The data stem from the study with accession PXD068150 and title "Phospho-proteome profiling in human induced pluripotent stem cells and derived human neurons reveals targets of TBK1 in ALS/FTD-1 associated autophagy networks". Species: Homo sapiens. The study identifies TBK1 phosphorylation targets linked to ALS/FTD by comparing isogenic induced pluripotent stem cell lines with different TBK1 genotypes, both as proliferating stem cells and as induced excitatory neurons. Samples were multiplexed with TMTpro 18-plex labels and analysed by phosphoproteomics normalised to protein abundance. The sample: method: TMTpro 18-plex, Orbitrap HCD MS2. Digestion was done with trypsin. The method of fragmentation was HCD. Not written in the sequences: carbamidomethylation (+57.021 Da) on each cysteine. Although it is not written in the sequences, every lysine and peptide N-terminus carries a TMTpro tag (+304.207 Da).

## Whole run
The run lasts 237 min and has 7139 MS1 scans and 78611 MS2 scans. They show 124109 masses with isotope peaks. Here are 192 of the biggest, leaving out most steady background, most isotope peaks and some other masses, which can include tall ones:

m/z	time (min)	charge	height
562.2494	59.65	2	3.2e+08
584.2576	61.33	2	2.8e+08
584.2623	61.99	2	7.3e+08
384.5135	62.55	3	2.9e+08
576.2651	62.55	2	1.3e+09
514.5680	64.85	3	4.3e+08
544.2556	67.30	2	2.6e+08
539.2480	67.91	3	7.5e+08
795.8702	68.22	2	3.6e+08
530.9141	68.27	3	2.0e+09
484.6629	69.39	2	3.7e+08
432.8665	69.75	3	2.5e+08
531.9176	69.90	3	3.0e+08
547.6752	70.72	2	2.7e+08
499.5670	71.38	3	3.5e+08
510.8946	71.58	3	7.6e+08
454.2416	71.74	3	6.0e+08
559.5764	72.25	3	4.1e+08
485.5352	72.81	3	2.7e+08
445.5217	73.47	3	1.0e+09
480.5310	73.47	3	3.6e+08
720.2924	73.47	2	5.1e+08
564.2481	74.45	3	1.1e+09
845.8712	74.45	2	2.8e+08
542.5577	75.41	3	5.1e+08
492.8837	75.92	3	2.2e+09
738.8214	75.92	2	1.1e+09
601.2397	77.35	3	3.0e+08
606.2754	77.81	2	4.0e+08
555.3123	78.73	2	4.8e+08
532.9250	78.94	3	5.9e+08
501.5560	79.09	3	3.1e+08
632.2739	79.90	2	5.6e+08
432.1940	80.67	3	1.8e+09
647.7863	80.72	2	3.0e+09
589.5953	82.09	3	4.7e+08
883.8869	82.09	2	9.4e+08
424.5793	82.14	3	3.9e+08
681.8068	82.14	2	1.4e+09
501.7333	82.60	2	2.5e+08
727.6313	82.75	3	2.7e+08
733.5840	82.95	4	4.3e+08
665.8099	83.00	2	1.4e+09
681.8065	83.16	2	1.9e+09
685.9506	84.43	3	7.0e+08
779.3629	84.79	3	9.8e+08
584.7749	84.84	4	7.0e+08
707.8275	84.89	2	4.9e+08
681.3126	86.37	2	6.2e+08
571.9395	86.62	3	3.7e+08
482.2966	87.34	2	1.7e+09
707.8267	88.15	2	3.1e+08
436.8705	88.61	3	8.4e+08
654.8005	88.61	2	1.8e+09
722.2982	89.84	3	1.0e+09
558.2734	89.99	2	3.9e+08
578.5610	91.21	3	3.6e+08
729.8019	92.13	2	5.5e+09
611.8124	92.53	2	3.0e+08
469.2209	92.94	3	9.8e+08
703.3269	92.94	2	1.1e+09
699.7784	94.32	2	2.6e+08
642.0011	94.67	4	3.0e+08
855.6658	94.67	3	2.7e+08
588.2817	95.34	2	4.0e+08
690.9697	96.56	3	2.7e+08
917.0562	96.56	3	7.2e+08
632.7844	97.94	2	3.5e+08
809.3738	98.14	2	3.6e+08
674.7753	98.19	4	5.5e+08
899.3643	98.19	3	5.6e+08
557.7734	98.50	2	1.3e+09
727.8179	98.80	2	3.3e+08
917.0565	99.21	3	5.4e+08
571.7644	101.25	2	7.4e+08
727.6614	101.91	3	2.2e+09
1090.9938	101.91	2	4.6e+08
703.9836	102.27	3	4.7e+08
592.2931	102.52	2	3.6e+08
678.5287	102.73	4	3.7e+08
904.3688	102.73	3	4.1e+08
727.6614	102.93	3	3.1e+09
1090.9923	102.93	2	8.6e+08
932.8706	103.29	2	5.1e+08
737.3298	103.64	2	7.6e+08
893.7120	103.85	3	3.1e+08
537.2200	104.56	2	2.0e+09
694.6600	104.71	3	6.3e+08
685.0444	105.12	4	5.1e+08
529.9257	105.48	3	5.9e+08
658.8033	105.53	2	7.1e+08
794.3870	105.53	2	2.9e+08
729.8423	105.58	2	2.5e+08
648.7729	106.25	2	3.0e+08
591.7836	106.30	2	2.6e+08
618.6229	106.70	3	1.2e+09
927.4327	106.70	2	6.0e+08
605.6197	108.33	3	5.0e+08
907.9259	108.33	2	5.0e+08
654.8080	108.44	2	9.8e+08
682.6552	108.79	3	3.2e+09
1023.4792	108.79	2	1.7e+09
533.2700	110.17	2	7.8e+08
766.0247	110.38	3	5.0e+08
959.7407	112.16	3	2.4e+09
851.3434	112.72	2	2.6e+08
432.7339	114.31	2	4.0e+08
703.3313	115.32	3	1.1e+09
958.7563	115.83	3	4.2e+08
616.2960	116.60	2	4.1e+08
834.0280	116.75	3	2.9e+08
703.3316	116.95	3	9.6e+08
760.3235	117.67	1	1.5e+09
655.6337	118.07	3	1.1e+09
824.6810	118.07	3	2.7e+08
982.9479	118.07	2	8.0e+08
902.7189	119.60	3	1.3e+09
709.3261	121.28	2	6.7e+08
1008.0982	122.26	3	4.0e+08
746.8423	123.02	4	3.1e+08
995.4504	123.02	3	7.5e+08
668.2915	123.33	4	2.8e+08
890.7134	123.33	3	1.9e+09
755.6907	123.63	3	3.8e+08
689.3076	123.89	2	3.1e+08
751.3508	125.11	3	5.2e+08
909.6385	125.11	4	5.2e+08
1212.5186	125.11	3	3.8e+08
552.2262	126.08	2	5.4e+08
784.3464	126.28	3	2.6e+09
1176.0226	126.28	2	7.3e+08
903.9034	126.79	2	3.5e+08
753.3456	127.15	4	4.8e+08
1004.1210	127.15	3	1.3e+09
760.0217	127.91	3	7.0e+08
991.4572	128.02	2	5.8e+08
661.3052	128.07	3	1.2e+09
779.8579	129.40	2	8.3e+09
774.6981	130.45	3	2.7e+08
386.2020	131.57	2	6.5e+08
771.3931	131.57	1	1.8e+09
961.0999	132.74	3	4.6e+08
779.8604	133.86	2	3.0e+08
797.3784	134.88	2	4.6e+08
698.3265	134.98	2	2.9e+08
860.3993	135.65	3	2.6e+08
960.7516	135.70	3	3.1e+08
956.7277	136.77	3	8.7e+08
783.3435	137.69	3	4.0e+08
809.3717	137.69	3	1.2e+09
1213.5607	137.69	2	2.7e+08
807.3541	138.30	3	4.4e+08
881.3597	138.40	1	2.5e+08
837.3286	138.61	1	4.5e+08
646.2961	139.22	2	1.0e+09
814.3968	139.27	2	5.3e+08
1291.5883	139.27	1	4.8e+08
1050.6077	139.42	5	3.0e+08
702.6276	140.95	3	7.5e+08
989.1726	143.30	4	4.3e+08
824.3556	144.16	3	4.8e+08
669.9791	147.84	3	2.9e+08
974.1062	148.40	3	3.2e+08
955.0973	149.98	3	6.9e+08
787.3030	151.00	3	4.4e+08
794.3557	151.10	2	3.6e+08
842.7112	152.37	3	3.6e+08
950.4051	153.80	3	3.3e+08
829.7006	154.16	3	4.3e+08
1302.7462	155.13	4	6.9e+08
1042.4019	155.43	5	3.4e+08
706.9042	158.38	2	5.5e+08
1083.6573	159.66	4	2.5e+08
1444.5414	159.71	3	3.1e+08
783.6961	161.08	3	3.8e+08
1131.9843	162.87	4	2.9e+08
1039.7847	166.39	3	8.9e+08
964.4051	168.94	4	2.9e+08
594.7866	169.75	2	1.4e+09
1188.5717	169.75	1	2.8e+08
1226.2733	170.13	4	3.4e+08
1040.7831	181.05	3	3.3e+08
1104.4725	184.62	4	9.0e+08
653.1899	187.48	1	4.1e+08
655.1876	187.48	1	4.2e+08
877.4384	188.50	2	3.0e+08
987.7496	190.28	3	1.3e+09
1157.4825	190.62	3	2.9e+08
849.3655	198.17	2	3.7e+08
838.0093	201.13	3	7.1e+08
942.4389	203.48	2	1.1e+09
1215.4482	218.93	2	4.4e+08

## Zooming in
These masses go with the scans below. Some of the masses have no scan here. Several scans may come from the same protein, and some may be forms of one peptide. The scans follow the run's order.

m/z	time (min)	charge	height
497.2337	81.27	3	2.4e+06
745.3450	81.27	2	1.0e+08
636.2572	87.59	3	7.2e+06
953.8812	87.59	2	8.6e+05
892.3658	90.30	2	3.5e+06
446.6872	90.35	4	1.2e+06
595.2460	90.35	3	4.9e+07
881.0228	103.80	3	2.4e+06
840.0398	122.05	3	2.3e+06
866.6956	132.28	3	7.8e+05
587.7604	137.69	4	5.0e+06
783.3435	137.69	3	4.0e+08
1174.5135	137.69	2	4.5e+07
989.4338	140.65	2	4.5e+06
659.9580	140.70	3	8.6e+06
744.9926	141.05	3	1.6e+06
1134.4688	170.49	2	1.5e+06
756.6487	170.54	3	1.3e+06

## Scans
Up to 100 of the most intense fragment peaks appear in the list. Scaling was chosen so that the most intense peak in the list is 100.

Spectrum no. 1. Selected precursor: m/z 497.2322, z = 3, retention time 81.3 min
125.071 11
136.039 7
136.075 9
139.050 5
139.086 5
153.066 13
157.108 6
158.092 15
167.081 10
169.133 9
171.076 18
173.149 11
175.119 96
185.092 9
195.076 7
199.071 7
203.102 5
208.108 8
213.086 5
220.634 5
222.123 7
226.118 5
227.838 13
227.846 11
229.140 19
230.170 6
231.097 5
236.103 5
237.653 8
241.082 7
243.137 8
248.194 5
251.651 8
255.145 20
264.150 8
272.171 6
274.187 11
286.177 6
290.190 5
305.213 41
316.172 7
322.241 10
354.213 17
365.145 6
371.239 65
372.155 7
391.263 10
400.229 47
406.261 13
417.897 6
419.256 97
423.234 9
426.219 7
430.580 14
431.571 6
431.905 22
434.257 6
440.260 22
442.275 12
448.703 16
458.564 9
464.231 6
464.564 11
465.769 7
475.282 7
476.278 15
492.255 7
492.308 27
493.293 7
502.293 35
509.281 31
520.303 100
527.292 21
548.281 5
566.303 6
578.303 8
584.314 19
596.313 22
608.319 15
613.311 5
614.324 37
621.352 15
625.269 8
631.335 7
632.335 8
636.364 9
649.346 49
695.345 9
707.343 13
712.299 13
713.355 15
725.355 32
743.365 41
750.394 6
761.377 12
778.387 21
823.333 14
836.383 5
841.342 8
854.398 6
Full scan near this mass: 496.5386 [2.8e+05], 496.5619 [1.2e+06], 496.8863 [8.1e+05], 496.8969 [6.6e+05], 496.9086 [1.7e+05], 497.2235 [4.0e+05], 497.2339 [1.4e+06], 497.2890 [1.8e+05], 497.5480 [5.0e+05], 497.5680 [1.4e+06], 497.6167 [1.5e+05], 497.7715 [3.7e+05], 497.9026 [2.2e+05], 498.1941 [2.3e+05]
Possible sequences: {"NTEESSS[+79.9663]PVR": "98%"}
Assignments: 175.119 y1 | 274.187 y2 | 371.239 y3 | 625.269 y5 | 712.299 y6 | 841.342 y7 | 419.256 b1 | 520.303 b2 | 649.346 b3 | 778.387 b4 | 157.108 y1-H2O | 158.092 y1-NH3 | 354.213 y3-NH3 | 440.260 y4-H3PO4 | 220.634 y4-H3PO4²⁺ | 527.292 y5-H3PO4 | 264.150 y5-H3PO4²⁺ | 614.324 y6-H3PO4 | 743.365 y7-H3PO4 | 823.333 y7-H2O | 502.293 b2-H2O | 631.335 b3-H2O | 391.263 a1 | 492.308 a2 | 621.352 a3 | 750.394 a4 | 203.102 TE-CO internal | 213.086 TE-H2O internal | 231.097 TE internal | 305.213 cleaved tag

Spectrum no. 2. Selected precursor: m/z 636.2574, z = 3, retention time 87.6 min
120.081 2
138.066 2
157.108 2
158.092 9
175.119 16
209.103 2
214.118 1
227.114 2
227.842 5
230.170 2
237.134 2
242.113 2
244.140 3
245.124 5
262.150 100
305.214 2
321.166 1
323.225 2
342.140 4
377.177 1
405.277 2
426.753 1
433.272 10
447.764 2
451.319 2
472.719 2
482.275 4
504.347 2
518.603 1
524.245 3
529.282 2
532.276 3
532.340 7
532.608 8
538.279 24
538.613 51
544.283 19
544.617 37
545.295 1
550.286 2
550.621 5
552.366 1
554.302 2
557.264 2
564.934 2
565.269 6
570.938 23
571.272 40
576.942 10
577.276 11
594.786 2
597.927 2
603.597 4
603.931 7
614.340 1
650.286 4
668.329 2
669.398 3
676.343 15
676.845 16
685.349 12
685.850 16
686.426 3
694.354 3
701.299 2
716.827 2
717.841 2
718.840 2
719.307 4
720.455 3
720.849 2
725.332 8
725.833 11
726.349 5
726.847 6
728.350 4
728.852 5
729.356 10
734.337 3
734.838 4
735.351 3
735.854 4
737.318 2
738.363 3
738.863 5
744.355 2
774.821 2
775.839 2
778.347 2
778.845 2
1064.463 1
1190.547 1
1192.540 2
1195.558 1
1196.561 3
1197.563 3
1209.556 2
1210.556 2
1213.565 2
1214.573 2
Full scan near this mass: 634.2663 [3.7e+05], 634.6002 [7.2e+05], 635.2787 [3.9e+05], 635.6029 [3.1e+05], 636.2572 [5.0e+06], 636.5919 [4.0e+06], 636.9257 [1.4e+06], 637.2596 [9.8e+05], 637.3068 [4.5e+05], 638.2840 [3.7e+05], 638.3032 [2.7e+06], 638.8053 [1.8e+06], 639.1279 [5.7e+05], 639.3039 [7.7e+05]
Possible sequences: {"QVHS[+79.9663]RS[+79.9663]GS[+79.9663]FDSR": "99%"}
Assignments: 175.119 y1 | 262.150 y2 | 377.177 y3 | 524.245 y4 | 433.272 b1 | 532.340 b2 | 669.398 b3 | 157.108 y1-H2O | 158.092 y1-NH3 | 244.140 y2-H2O | 245.124 y2-NH3 | 650.286 y6-H3PO4 | 447.764 b5-H3PO4²⁺ | 405.277 a1 | 504.347 a2 | 603.597 precursor-H3PO4³⁺ | 120.081 immonium F | 305.214 cleaved tag | 603.931 precursor-H3PO4³⁺ 13C

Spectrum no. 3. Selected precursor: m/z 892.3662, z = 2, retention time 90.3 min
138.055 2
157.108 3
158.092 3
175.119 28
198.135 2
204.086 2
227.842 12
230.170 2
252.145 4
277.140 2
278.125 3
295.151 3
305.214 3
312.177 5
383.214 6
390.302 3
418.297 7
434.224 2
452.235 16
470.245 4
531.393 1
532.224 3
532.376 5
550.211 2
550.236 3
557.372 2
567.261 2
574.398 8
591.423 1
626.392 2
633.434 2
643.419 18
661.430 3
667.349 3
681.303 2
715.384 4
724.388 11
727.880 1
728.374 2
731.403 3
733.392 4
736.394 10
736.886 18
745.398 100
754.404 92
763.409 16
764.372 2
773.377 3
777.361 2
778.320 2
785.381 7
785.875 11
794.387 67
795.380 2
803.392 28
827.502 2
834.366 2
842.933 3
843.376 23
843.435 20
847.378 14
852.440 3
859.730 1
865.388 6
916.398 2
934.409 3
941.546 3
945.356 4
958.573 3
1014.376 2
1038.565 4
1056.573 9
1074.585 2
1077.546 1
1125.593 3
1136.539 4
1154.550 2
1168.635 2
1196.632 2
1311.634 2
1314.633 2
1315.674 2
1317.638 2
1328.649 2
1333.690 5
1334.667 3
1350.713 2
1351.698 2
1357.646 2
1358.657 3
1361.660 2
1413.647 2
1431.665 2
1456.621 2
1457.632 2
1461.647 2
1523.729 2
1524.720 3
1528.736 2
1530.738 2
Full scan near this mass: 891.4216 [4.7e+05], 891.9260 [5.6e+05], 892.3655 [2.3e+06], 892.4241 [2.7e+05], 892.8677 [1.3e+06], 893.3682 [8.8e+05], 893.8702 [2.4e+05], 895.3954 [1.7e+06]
Possible sequences: {"LRS[+79.9663]PS[+79.9663]NDS[+79.9663]AHR": "98%"}
Assignments: 175.119 y1 | 312.177 y2 | 383.214 y3 | 550.211 y4 | 418.297 b1 | 574.398 b2 | 157.108 y1-H2O | 158.092 y1-NH3 | 295.151 y2-NH3 | 452.235 y4-H3PO4 | 567.261 y5-H3PO4 | 681.303 y6-H3PO4 | 945.356 y8-H3PO4 | 557.372 b2-NH3 | 643.419 b3-H3PO4 | 1136.539 b7-H3PO4 | 390.302 a1 | 843.376 precursor-H3PO4²⁺ | 305.214 cleaved tag

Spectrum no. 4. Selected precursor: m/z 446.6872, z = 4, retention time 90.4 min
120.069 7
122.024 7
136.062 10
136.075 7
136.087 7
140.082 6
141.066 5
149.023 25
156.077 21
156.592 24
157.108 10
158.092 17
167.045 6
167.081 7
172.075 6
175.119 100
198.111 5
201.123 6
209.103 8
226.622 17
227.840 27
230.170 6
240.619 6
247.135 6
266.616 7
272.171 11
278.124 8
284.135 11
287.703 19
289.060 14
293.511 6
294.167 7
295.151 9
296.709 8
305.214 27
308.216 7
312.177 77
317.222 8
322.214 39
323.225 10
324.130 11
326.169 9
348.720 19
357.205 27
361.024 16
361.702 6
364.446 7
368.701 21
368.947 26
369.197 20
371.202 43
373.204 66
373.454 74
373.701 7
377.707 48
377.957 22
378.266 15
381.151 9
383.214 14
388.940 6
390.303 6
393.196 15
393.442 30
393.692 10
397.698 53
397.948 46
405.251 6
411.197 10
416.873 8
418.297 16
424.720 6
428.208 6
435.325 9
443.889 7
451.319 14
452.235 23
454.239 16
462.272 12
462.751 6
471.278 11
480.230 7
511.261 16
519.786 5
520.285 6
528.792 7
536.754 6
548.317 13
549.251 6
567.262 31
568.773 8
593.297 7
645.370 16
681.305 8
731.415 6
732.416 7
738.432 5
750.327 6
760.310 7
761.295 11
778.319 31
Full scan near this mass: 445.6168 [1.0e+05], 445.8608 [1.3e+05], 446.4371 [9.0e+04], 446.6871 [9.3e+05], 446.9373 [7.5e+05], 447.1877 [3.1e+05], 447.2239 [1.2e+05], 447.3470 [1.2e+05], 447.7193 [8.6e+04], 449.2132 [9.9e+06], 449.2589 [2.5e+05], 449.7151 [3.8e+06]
Same neutral mass as scan 3, at another charge and at about the same time. Shared peaks include that scan's b1, y1, y2 and y3.
Possible sequences: {"LRS[+79.9663]PS[+79.9663]NDS[+79.9663]AHR": "99%"}
Assignments: 175.119 y1 | 312.177 y2 | 156.592 y2²⁺ | 383.214 y3 | 418.297 b1 | 287.703 b2²⁺ | 371.202 b3²⁺ | 157.108 y1-H2O | 158.092 y1-NH3 | 294.167 y2-H2O | 295.151 y2-NH3 | 452.235 y4-H3PO4 | 226.622 y4-H3PO4²⁺ | 567.262 y5-H3PO4 | 284.135 y5-H3PO4²⁺ | 681.305 y6-H3PO4 | 322.214 b3-H3PO4²⁺ | 454.239 b5-H3PO4²⁺ | 511.261 b6-H3PO4²⁺ | 568.773 b7-H3PO4²⁺ | 390.303 a1 | 305.214 cleaved tag

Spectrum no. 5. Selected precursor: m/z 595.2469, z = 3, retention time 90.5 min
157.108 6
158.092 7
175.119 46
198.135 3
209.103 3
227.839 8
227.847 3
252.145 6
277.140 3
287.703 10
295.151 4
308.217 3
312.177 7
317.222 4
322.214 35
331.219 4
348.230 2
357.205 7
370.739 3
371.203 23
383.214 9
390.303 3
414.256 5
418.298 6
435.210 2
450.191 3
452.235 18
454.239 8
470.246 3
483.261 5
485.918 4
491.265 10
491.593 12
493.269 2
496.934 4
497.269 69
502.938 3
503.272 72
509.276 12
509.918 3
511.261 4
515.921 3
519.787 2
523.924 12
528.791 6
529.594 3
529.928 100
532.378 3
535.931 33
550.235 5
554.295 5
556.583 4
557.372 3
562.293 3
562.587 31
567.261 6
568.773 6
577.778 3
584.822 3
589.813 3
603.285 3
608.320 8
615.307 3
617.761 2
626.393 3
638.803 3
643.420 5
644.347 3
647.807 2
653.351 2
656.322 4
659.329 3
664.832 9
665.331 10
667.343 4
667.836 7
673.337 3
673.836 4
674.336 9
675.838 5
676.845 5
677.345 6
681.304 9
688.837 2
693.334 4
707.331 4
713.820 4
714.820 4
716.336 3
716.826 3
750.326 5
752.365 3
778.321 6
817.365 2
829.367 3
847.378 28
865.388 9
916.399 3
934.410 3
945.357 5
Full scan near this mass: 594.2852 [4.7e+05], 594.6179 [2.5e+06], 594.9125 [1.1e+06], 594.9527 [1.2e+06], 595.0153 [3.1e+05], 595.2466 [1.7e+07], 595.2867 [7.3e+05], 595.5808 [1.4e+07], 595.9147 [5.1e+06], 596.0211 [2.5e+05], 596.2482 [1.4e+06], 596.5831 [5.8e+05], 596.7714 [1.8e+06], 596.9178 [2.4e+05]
The same neutral mass as scan 4, at another charge and at about the same time. The peaks in common include scan 4's b1, b2²⁺, b3²⁺, y1, y2 and y3.
Possible sequences: {"LRS[+79.9663]PS[+79.9663]NDS[+79.9663]AHR": "99%"}
Assignments: 175.119 y1 | 312.177 y2 | 383.214 y3 | 418.298 b1 | 287.703 b2²⁺ | 371.203 b3²⁺ | 617.761 b7²⁺ | 157.108 y1-H2O | 158.092 y1-NH3 | 295.151 y2-NH3 | 452.235 y4-H3PO4 | 567.261 y5-H3PO4 | 681.304 y6-H3PO4 | 945.357 y8-H3PO4 | 557.372 b2-NH3 | 643.420 b3-H3PO4 | 322.214 b3-H3PO4²⁺ | 370.739 b4-H3PO4²⁺ | 454.239 b5-H3PO4²⁺ | 511.261 b6-H3PO4²⁺ | 568.773 b7-H3PO4²⁺ | 390.303 a1 | 562.587 precursor-H3PO4³⁺

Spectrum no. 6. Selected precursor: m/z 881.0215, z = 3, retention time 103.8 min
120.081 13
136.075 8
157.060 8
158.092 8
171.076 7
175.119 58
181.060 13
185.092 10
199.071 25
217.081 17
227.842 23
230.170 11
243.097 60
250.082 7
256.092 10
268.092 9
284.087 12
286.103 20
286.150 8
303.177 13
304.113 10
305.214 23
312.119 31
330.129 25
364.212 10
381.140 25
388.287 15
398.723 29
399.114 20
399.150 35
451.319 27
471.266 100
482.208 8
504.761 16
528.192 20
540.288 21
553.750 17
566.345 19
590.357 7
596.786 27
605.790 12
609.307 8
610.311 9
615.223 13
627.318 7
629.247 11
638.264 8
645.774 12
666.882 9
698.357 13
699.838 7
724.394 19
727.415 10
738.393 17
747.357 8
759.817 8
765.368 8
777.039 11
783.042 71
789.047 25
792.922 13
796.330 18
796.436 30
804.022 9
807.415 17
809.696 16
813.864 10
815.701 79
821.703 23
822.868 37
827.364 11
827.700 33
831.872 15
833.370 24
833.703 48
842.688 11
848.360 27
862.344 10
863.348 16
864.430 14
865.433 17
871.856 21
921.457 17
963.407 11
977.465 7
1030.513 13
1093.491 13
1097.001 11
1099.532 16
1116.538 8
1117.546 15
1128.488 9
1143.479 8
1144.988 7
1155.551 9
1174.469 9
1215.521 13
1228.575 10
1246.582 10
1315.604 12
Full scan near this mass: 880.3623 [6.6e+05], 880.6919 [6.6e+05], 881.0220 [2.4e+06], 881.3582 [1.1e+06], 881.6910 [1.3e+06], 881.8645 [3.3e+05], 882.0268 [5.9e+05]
Possible sequences: {"REHS[+79.9663]PDS[+79.9663]DAYNS[+79.9663]GDDK": "80%", "REHS[+79.9663]PDSDAY[+79.9663]NS[+79.9663]GDDK": "10%"}
Assignments, assuming the first: 451.319 y1 | 566.345 y2 | 738.393 y4 | 590.357 b2 | 727.415 b3 | 364.212 b3²⁺ | 553.750 b6²⁺ | 807.415 y5-H3PO4 | 921.457 y6-H3PO4 | 1155.551 y8-H3PO4 | 796.436 b4-H3PO4 | 398.723 b4-H3PO4²⁺ | 504.761 b6-H3PO4²⁺ | 645.774 b8-H3PO4²⁺ | 848.360 precursor-H3PO4³⁺ | 136.075 immonium Y | 305.214 cleaved tag

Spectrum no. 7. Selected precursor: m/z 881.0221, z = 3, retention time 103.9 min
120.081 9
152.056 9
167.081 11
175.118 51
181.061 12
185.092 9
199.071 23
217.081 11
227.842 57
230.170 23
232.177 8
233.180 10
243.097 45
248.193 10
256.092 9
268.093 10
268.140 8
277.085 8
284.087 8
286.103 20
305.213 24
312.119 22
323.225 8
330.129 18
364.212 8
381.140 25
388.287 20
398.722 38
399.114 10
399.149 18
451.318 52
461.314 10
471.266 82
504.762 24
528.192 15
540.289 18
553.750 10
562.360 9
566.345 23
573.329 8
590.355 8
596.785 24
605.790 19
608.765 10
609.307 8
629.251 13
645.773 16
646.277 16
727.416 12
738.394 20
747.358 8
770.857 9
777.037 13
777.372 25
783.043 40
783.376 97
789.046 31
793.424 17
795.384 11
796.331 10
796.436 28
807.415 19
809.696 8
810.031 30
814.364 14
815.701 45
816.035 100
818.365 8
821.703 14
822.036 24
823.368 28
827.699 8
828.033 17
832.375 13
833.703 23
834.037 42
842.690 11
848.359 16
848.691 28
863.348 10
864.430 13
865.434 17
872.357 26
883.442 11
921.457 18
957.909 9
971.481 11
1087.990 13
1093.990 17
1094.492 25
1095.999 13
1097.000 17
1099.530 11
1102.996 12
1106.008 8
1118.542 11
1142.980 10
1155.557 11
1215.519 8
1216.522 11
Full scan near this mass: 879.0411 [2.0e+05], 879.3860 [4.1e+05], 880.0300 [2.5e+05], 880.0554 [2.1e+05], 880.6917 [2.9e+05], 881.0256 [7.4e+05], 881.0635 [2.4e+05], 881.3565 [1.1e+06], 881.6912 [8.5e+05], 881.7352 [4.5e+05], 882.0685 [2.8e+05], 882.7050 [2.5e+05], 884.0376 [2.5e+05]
Possible sequences: {"REHS[+79.9663]PDS[+79.9663]DAYNS[+79.9663]GDDK": "90%", "REHS[+79.9663]PDSDAY[+79.9663]NS[+79.9663]GDDK": "5%"}
Assignments, assuming the first: 451.318 y1 | 566.345 y2 | 738.394 y4 | 461.314 b1 | 590.355 b2 | 727.416 b3 | 364.212 b3²⁺ | 553.750 b6²⁺ | 807.415 y5-H3PO4 | 921.457 y6-H3PO4 | 1155.557 y8-H3PO4 | 573.329 b2-NH3 | 796.436 b4-H3PO4 | 398.722 b4-H3PO4²⁺ | 504.762 b6-H3PO4²⁺ | 645.773 b8-H3PO4²⁺ | 562.360 a2 | 848.359 precursor-H3PO4³⁺ | 305.213 cleaved tag | 646.277 b8-H3PO4²⁺ 13C | 848.691 precursor-H3PO4³⁺ 13C

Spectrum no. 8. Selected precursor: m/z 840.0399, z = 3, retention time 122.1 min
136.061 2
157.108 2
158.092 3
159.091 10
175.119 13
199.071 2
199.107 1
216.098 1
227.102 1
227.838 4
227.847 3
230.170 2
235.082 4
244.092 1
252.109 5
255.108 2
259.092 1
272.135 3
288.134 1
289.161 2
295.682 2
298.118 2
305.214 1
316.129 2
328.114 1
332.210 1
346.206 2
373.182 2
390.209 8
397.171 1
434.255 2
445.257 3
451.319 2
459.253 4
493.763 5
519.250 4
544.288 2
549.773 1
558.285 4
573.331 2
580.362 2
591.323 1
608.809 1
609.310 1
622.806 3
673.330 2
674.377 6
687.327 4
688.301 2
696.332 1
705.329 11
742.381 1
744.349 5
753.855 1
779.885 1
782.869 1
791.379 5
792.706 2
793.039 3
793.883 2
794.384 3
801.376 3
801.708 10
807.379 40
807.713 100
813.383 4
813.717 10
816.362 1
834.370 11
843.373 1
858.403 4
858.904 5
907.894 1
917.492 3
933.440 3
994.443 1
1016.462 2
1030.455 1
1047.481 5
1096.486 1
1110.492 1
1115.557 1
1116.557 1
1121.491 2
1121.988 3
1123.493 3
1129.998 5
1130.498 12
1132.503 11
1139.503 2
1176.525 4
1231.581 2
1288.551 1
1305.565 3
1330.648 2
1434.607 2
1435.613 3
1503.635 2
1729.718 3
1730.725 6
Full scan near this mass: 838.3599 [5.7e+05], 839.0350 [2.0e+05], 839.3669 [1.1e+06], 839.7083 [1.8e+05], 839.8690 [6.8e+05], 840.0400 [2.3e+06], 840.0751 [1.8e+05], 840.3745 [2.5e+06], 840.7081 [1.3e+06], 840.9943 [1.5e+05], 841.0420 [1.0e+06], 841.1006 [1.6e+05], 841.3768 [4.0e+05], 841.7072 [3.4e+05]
Possible sequences: {"ERTPES[+79.9663]EEENVEWETNR": "99%"}
Assignments: 175.119 y1 | 289.161 y2 | 390.209 y3 | 519.250 y4 | 705.329 y5 | 834.370 y6 | 933.440 y7 | 1047.481 y8 | 1176.525 y9 | 1305.565 y10 | 1434.607 y11 | 434.255 b1 | 295.682 b2²⁺ | 346.206 b3²⁺ | 917.492 b5 | 459.253 b5²⁺ | 157.108 y1-H2O | 158.092 y1-NH3 | 272.135 y2-NH3 | 373.182 y3-NH3 | 688.301 y5-NH3 | 816.362 y6-H2O | 1030.455 y8-NH3 | 1288.551 y10-NH3 | 1503.635 y12-H3PO4 | 1729.718 y14-H3PO4 | 573.331 b2-NH3 | 674.377 b3-NH3 | 493.763 b6-H3PO4²⁺ | 1115.557 b7-H3PO4 | 558.285 b7-H3PO4²⁺ | 622.806 b8-H3PO4²⁺ | 744.349 b10-H3PO4²⁺ | 793.883 b11-H3PO4²⁺ | 858.403 b12-H3PO4²⁺ | 807.379 precursor-H3PO4³⁺ | 199.107 TP internal | 216.098 TN internal | 227.102 PE internal | 244.092 EN internal | 259.092 EE internal | 288.134 EW-CO internal | 298.118 EW-H2O internal | 316.129 EW internal | 159.091 immonium W | 305.214 cleaved tag | 794.384 b11-H3PO4²⁺ 13C | 807.713 precursor-H3PO4³⁺ 13C | 858.904 b12-H3PO4²⁺ 13C | 1116.557 b7-H3PO4 13C | 1435.613 y11 13C | 1730.725 y14-H3PO4 13C

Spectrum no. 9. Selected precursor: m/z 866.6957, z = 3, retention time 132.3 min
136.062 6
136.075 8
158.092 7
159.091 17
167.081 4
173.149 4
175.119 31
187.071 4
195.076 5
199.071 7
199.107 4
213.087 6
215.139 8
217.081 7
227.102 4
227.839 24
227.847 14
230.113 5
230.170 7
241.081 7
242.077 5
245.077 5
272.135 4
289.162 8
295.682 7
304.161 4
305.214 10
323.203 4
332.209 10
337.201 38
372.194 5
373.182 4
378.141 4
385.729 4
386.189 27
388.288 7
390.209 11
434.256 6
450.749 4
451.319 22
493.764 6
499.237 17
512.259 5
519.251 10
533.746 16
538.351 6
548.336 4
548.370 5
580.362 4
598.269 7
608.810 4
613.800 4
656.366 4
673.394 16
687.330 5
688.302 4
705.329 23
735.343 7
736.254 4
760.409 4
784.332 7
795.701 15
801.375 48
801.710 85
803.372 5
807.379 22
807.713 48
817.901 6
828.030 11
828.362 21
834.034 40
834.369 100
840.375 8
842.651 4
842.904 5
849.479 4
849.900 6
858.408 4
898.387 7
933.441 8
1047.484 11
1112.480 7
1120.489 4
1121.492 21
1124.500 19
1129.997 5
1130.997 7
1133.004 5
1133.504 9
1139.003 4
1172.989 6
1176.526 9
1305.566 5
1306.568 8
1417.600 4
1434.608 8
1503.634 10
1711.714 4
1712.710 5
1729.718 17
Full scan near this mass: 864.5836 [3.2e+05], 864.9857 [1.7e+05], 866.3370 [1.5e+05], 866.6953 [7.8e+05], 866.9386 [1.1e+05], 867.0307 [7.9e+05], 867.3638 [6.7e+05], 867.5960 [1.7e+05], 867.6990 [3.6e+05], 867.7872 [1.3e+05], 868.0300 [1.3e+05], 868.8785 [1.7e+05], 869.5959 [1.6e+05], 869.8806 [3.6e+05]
Compared with scan 8, the neutral mass is about 79.97 Da heavier. Recurring here: that scan's y4, y5, y6, y7, y8, y9, y10 and y11. Moved by the same mass, divided by the ion's charge: scan 8's b3²⁺ to 386.189, b5²⁺ to 499.237.
Possible sequences: {"ERT[+79.9663]PES[+79.9663]EEENVEWETNR": "99%"}
Assignments: 175.119 y1 | 289.162 y2 | 390.209 y3 | 519.251 y4 | 705.329 y5 | 834.369 y6 | 933.441 y7 | 1047.484 y8 | 1176.526 y9 | 1305.566 y10 | 1434.608 y11 | 434.256 b1 | 295.682 b2²⁺ | 386.189 b3²⁺ | 499.237 b5²⁺ | 158.092 y1-NH3 | 272.135 y2-NH3 | 372.194 y3-H2O | 373.182 y3-NH3 | 688.302 y5-NH3 | 1503.634 y12-H3PO4 | 1729.718 y14-H3PO4 | 673.394 b3-H3PO4 | 337.201 b3-H3PO4²⁺ | 385.729 b4-H3PO4²⁺ | 533.746 b6-H3PO4²⁺ | 598.269 b7-H3PO4²⁺ | 784.332 b10-H3PO4²⁺ | 898.387 b12-H3PO4²⁺ | 834.034 precursor-H3PO4³⁺ | 199.107 PE-CO internal | 227.102 PE internal | 159.091 immonium W | 305.214 cleaved tag | 1306.568 y10 13C

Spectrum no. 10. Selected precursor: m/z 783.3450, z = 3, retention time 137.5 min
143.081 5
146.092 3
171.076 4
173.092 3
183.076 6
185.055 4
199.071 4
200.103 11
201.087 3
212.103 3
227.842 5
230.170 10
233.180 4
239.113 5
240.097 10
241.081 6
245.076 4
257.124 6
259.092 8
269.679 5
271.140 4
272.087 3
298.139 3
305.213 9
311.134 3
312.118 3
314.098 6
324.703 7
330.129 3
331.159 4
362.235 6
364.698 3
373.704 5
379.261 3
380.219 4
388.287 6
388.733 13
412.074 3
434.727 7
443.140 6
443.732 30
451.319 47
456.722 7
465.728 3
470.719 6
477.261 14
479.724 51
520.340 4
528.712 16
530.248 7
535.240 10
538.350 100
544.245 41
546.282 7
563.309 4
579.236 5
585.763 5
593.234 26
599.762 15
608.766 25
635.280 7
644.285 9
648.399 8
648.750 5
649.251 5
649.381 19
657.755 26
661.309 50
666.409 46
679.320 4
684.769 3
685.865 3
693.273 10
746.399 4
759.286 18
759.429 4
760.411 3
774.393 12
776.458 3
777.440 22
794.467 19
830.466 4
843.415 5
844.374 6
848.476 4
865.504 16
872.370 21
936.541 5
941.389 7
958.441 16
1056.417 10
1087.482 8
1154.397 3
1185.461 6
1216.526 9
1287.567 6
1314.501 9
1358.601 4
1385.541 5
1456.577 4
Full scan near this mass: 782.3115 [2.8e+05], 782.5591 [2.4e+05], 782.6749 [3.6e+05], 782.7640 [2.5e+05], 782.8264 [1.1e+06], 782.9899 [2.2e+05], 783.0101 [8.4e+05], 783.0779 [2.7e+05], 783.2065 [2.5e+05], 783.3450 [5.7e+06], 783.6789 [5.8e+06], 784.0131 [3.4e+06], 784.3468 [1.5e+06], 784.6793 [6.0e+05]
Possible sequences: {"GDS[+79.9663]DIS[+79.9663]DEEAAQQSK": "99%"}
Assignments: 451.319 y1 | 538.350 y2 | 269.679 y2²⁺ | 666.409 y3 | 794.467 y4 | 865.504 y5 | 936.541 y6 | 362.235 b1 | 477.261 b2 | 759.286 b4 | 872.370 b5 | 1154.397 b7 | 520.340 y2-H2O | 648.399 y3-H2O | 649.381 y3-NH3 | 324.703 y3-H2O²⁺ | 776.458 y4-H2O | 777.440 y4-NH3 | 388.733 y4-H2O²⁺ | 848.476 y5-NH3 | 844.374 y12-NH3²⁺ | 546.282 b3-H3PO4 | 661.309 b4-H3PO4 | 774.393 b5-H3PO4 | 941.389 b6-H3PO4 | 1056.417 b7-H3PO4 | 1185.461 b8-H3PO4 | 1314.501 b9-H3PO4 | 1385.541 b10-H3PO4 | 1456.577 b11-H3PO4 | 143.081 AA internal | 173.092 EA-CO internal | 183.076 EA-H2O internal | 200.103 AQ internal | 201.087 EA internal | 241.081 EE-H2O internal | 245.076 DE internal | 257.124 QQ internal | 259.092 EE internal | 271.140 AAQ internal | 312.118 EEA-H2O internal | 330.129 EEA internal | 412.074 S[+79.9663]DE internal | 305.213 cleaved tag

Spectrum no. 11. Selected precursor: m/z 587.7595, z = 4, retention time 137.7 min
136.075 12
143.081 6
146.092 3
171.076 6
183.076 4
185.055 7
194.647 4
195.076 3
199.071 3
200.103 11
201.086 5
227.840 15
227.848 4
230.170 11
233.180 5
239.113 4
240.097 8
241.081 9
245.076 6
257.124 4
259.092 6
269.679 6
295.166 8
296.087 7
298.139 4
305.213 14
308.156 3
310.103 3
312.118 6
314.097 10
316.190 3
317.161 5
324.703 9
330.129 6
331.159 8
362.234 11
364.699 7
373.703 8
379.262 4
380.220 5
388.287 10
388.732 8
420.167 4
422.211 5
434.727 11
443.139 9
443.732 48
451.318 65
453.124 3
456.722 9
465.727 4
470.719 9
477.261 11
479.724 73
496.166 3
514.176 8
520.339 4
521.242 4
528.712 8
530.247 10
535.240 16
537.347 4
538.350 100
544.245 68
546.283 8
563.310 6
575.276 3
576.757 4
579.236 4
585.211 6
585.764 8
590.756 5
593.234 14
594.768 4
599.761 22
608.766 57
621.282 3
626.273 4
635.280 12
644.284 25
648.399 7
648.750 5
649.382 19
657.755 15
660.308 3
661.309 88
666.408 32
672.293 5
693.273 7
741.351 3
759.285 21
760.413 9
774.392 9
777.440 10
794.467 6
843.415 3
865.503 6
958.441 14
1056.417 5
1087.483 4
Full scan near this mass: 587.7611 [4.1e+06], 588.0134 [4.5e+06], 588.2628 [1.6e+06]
The same neutral mass as scan 10, in a different charge state and at about the same time. Recurring here: that scan's b2, b4, y1, y2, y2²⁺, y3, y4 and y5.
Possible sequences: {"GDS[+79.9663]DIS[+79.9663]DEEAAQQSK": "99%"}
Assignments: 451.318 y1 | 538.350 y2 | 269.679 y2²⁺ | 666.408 y3 | 794.467 y4 | 865.503 y5 | 362.234 b1 | 477.261 b2 | 759.285 b4 | 520.339 y2-H2O | 648.399 y3-H2O | 649.382 y3-NH3 | 324.703 y3-H2O²⁺ | 777.440 y4-NH3 | 388.732 y4-H2O²⁺ | 546.283 b3-H3PO4 | 661.309 b4-H3PO4 | 774.392 b5-H3PO4 | 1056.417 b7-H3PO4 | 312.118 EEA-H2O internal | 330.129 EEA internal | 305.213 cleaved tag

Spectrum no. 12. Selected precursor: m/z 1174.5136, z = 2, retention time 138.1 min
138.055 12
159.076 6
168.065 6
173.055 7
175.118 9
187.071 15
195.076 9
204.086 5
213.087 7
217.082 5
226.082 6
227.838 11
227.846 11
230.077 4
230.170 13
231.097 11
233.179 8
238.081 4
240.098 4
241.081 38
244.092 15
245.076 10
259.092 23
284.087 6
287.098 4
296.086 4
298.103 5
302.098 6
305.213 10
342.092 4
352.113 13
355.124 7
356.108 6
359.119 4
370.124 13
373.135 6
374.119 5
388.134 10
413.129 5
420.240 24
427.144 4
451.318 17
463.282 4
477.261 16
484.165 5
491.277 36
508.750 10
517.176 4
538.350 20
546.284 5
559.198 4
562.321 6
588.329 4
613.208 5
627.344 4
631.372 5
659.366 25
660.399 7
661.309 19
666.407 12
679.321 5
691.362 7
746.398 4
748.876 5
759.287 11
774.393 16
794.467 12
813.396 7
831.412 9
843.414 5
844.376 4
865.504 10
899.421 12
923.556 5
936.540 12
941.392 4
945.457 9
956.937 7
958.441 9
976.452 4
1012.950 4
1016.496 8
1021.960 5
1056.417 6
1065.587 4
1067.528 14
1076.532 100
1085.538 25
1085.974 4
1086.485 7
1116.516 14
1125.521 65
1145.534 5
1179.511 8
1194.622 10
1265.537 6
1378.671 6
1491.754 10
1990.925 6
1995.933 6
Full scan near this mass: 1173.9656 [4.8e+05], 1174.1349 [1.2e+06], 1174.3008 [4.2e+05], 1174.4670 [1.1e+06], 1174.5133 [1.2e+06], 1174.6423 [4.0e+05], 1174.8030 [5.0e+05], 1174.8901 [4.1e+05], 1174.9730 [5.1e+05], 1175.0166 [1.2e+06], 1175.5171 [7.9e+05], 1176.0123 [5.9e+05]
Same neutral mass as scan 10, at another charge. The peaks in common include scan 10's b2, b4, y1, y2, y3, y4, y5 and y6.
Possible sequences: {"GDS[+79.9663]DIS[+79.9663]DEEAAQQSK": "98%"}
Assignments: 451.318 y1 | 538.350 y2 | 666.407 y3 | 794.467 y4 | 865.504 y5 | 936.540 y6 | 1065.587 y7 | 1194.622 y8 | 477.261 b2 | 759.287 b4 | 1378.671 y10-H3PO4 | 1491.754 y11-H3PO4 | 844.376 y12-NH3²⁺ | 546.284 b3-H3PO4 | 661.309 b4-H3PO4 | 774.393 b5-H3PO4 | 941.392 b6-H3PO4 | 1056.417 b7-H3PO4 | 1125.521 precursor-H3PO4²⁺ | 356.108 DEE-H2O internal | 374.119 DEE internal | 305.213 cleaved tag

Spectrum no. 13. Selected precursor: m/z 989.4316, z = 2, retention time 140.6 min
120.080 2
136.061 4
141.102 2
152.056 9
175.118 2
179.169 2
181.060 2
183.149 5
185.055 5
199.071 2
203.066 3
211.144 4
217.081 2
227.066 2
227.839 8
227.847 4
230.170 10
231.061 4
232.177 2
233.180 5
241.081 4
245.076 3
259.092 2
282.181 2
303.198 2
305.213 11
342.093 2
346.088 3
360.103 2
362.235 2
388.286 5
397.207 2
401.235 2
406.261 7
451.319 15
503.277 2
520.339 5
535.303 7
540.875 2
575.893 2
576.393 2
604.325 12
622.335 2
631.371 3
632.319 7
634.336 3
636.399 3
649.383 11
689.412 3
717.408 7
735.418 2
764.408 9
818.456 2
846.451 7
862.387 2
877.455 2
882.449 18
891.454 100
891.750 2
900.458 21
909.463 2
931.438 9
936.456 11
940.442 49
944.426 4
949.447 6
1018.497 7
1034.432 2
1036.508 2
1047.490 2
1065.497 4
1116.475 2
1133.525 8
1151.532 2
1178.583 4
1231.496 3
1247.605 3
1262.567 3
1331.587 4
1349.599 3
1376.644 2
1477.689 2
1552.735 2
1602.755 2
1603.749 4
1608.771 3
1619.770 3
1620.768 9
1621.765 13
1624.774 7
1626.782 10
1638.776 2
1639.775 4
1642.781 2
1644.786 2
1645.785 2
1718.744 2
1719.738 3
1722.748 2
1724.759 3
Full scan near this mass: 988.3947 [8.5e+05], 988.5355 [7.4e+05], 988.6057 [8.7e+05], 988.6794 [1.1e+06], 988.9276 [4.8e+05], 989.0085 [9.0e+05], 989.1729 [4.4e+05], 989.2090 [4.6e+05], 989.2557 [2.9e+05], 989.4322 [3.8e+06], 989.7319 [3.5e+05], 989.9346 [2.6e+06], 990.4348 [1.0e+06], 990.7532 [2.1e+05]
Possible sequences: {"TES[+79.9663]LEGDDES[+79.9663]K": "99%"}
Assignments: 451.319 y1 | 862.387 y4 | 1034.432 y6 | 406.261 b1 | 535.303 b2 | 944.426 b5 | 1116.475 b7 | 1231.496 b8 | 520.339 y2-H3PO4 | 649.383 y3-H3PO4 | 764.408 y4-H3PO4 | 936.456 y6-H3PO4 | 1065.497 y7-H3PO4 | 1178.583 y8-H3PO4 | 604.325 b3-H3PO4 | 717.408 b4-H3PO4 | 846.451 b5-H3PO4 | 1018.497 b7-H3PO4 | 1133.525 b8-H3PO4 | 1262.567 b9-H3PO4 | 940.442 precursor-H3PO4²⁺ | 342.093 DDE-H2O internal | 360.103 DDE internal | 305.213 cleaved tag

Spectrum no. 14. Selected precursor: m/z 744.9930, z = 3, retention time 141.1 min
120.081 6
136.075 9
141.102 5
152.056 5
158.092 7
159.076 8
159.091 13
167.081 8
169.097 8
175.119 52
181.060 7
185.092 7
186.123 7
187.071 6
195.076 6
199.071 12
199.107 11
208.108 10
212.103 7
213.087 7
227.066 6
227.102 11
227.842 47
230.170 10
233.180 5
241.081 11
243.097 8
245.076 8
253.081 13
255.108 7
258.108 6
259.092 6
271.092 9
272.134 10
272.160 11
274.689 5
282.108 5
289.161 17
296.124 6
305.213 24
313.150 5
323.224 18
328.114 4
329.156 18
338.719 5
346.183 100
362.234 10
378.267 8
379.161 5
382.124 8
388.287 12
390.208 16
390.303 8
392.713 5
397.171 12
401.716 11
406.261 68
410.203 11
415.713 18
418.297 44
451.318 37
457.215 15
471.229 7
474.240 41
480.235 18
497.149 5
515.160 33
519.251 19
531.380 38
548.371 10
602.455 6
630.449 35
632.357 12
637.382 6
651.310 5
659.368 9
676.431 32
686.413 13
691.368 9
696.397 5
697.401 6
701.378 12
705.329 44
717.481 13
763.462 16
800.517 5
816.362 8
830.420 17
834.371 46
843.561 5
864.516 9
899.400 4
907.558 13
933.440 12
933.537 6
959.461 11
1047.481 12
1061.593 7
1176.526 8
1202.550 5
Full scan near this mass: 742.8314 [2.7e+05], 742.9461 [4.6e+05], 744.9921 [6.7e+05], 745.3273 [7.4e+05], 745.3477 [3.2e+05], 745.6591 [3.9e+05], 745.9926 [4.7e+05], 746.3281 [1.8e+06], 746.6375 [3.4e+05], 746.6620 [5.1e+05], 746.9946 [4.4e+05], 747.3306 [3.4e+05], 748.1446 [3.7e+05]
Compared with scan 8, this peptide measures about 285.14 Da lighter. Recurring here: scan 8's y2, y3, y4, y5, y6, y7, y8 and y9. Moved by the same mass: that scan's b5 to 632.357 (b3 here).
Possible sequences: {"TPES[+79.9663]EEENVEWETNR": "99%"}
Assignments: 175.119 y1 | 289.161 y2 | 390.208 y3 | 519.251 y4 | 705.329 y5 | 834.371 y6 | 933.440 y7 | 1047.481 y8 | 1176.526 y9 | 406.261 b1 | 632.357 b3 | 158.092 y1-NH3 | 272.134 y2-NH3 | 816.362 y6-H2O | 701.378 b4-H3PO4 | 830.420 b5-H3PO4 | 959.461 b6-H3PO4 | 1202.550 b8-H3PO4 | 378.267 a1 | 159.091 immonium W | 305.213 cleaved tag

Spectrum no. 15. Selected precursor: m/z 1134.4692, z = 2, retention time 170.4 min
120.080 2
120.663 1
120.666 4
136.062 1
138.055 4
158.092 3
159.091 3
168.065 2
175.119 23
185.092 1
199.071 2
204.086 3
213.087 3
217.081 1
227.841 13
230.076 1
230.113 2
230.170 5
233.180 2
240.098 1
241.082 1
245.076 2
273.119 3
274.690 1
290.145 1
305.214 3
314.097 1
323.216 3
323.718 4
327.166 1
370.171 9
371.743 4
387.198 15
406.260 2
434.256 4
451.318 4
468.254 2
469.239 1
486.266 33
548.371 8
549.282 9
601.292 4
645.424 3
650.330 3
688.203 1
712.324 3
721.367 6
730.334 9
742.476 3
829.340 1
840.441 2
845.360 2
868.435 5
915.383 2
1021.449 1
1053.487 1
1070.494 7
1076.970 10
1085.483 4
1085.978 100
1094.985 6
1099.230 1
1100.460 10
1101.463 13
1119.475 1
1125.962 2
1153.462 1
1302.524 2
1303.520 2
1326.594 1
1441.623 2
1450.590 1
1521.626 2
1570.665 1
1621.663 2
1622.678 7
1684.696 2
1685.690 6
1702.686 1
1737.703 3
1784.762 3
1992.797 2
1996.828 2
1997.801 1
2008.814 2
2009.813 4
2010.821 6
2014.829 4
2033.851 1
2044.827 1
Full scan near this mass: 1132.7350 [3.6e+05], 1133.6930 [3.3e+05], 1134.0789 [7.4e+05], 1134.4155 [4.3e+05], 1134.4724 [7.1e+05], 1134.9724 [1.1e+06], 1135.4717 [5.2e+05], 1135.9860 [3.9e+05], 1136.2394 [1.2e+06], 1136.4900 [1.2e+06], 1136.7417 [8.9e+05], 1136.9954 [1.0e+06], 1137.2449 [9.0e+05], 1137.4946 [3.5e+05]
Possible sequences: {"EDTAFSDWS[+79.9663]DEDVPDR": "99%"}
Assignments: 175.119 y1 | 290.145 y2 | 387.198 y3 | 486.266 y4 | 601.292 y5 | 730.334 y6 | 845.360 y7 | 434.256 b1 | 549.282 b2 | 650.330 b3 | 721.367 b4 | 868.435 b5 | 1070.494 b7 | 158.092 y1-NH3 | 273.119 y2-NH3 | 370.171 y3-NH3 | 468.254 y4-H2O | 469.239 y4-NH3 | 712.324 y6-H2O | 1100.460 y9-H3PO4 | 1302.524 y11-H3PO4 | 1621.663 y14-H3PO4 | 1684.696 b12-H3PO4 | 406.260 a1 | 840.441 a5 | 1085.483 precursor-H3PO4²⁺ | 1125.962 precursor-NH3²⁺ | 120.080 immonium F | 159.091 immonium W | 305.214 cleaved tag | 1101.463 y9-H3PO4 13C | 1303.520 y11-H3PO4 13C

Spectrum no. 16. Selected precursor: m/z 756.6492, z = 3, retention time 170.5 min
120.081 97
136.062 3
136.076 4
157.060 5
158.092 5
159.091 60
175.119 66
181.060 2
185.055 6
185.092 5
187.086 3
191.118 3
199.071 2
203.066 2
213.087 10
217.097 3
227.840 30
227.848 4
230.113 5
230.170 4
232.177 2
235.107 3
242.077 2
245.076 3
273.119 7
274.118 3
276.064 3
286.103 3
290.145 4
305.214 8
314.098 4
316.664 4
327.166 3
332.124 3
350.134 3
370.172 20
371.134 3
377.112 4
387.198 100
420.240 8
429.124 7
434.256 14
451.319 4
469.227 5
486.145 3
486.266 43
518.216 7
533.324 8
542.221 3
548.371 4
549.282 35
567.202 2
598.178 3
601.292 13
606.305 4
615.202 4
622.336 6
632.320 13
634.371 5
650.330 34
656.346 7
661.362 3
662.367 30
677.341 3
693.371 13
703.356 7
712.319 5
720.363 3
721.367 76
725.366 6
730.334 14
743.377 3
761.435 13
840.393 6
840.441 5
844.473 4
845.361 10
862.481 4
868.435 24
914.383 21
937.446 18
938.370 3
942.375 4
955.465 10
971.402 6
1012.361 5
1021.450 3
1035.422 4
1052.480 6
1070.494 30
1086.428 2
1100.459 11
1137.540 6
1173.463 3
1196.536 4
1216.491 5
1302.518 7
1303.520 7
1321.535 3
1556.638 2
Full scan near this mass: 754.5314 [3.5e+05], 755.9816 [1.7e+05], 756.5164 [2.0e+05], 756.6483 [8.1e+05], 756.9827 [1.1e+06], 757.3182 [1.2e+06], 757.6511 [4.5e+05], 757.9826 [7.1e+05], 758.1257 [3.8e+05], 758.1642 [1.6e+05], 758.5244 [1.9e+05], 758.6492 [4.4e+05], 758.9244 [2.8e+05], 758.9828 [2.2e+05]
The same neutral mass as scan 15, at another charge and at about the same time. Shared peaks include scan 15's b7, y1, y2, y3, y4, y5, y6 and y7.
Possible sequences: {"EDTAFSDWS[+79.9663]DEDVPDR": "99%"}
Assignments: 175.119 y1 | 290.145 y2 | 387.198 y3 | 486.266 y4 | 601.292 y5 | 730.334 y6 | 845.361 y7 | 1012.361 y8 | 434.256 b1 | 549.282 b2 | 650.330 b3 | 721.367 b4 | 868.435 b5 | 955.465 b6 | 1070.494 b7 | 158.092 y1-NH3 | 273.119 y2-NH3 | 370.172 y3-NH3 | 712.319 y6-H2O | 914.383 y8-H3PO4 | 1100.459 y9-H3PO4 | 1302.518 y11-H3PO4 | 632.320 b3-H2O | 703.356 b4-H2O | 1052.480 b7-H2O | 622.336 a3 | 693.371 a4 | 840.441 a5 | 185.055 SD-H2O internal | 185.092 PD-CO internal | 203.066 SD internal | 213.087 PD internal | 217.097 FS-H2O internal | 235.107 FS internal | 245.076 DE internal | 332.124 FSD-H2O internal | 350.134 FSD internal | 120.081 immonium F | 159.091 immonium W | 305.214 cleaved tag | 1303.520 y11-H3PO4 13C

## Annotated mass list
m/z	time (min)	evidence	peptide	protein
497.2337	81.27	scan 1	NTEESSS[+79.9663]PVR	ZC3H13
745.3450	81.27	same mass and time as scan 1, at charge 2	NTEESSS[+79.9663]PVR	ZC3H13
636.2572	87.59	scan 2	QVHS[+79.9663]RS[+79.9663]GS[+79.9663]FDSR	ZC3H13
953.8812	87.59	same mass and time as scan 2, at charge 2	QVHS[+79.9663]RS[+79.9663]GS[+79.9663]FDSR	ZC3H13
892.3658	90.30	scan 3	LRS[+79.9663]PS[+79.9663]NDS[+79.9663]AHR	ZC3H13
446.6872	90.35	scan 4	LRS[+79.9663]PS[+79.9663]NDS[+79.9663]AHR	ZC3H13
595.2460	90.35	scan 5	LRS[+79.9663]PS[+79.9663]NDS[+79.9663]AHR	ZC3H13
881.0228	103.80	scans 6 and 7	REHS[+79.9663]PDS[+79.9663]DAYNS[+79.9663]GDDK (site uncertain)	ZC3H13
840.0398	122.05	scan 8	ERTPES[+79.9663]EEENVEWETNR	ZC3H13
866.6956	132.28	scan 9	ERT[+79.9663]PES[+79.9663]EEENVEWETNR	ZC3H13
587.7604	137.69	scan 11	GDS[+79.9663]DIS[+79.9663]DEEAAQQSK	ZC3H13
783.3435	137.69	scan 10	GDS[+79.9663]DIS[+79.9663]DEEAAQQSK	ZC3H13
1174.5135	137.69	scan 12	GDS[+79.9663]DIS[+79.9663]DEEAAQQSK	ZC3H13
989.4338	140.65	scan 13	TES[+79.9663]LEGDDES[+79.9663]K	ZC3H13
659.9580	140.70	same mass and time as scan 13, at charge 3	TES[+79.9663]LEGDDES[+79.9663]K	ZC3H13
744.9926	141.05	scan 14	TPES[+79.9663]EEENVEWETNR	ZC3H13
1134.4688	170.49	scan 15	EDTAFSDWS[+79.9663]DEDVPDR	ZC3H13
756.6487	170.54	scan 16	EDTAFSDWS[+79.9663]DEDVPDR	ZC3H13

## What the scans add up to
- Scans 1, 2, 3, 4, 5, 6, 7, 8, 9, 10, 11, 12, 13, 14, 15 and 16: 9 peptides of Zinc finger CCCH domain-containing protein 13 (ZC3H13, Q5T200). These scans cover residues 104-113, 132-148, 842-857, 1012-1026, 1060-1075, 1206-1216, 1285-1296 and 1436-1446 of its 1668 residues.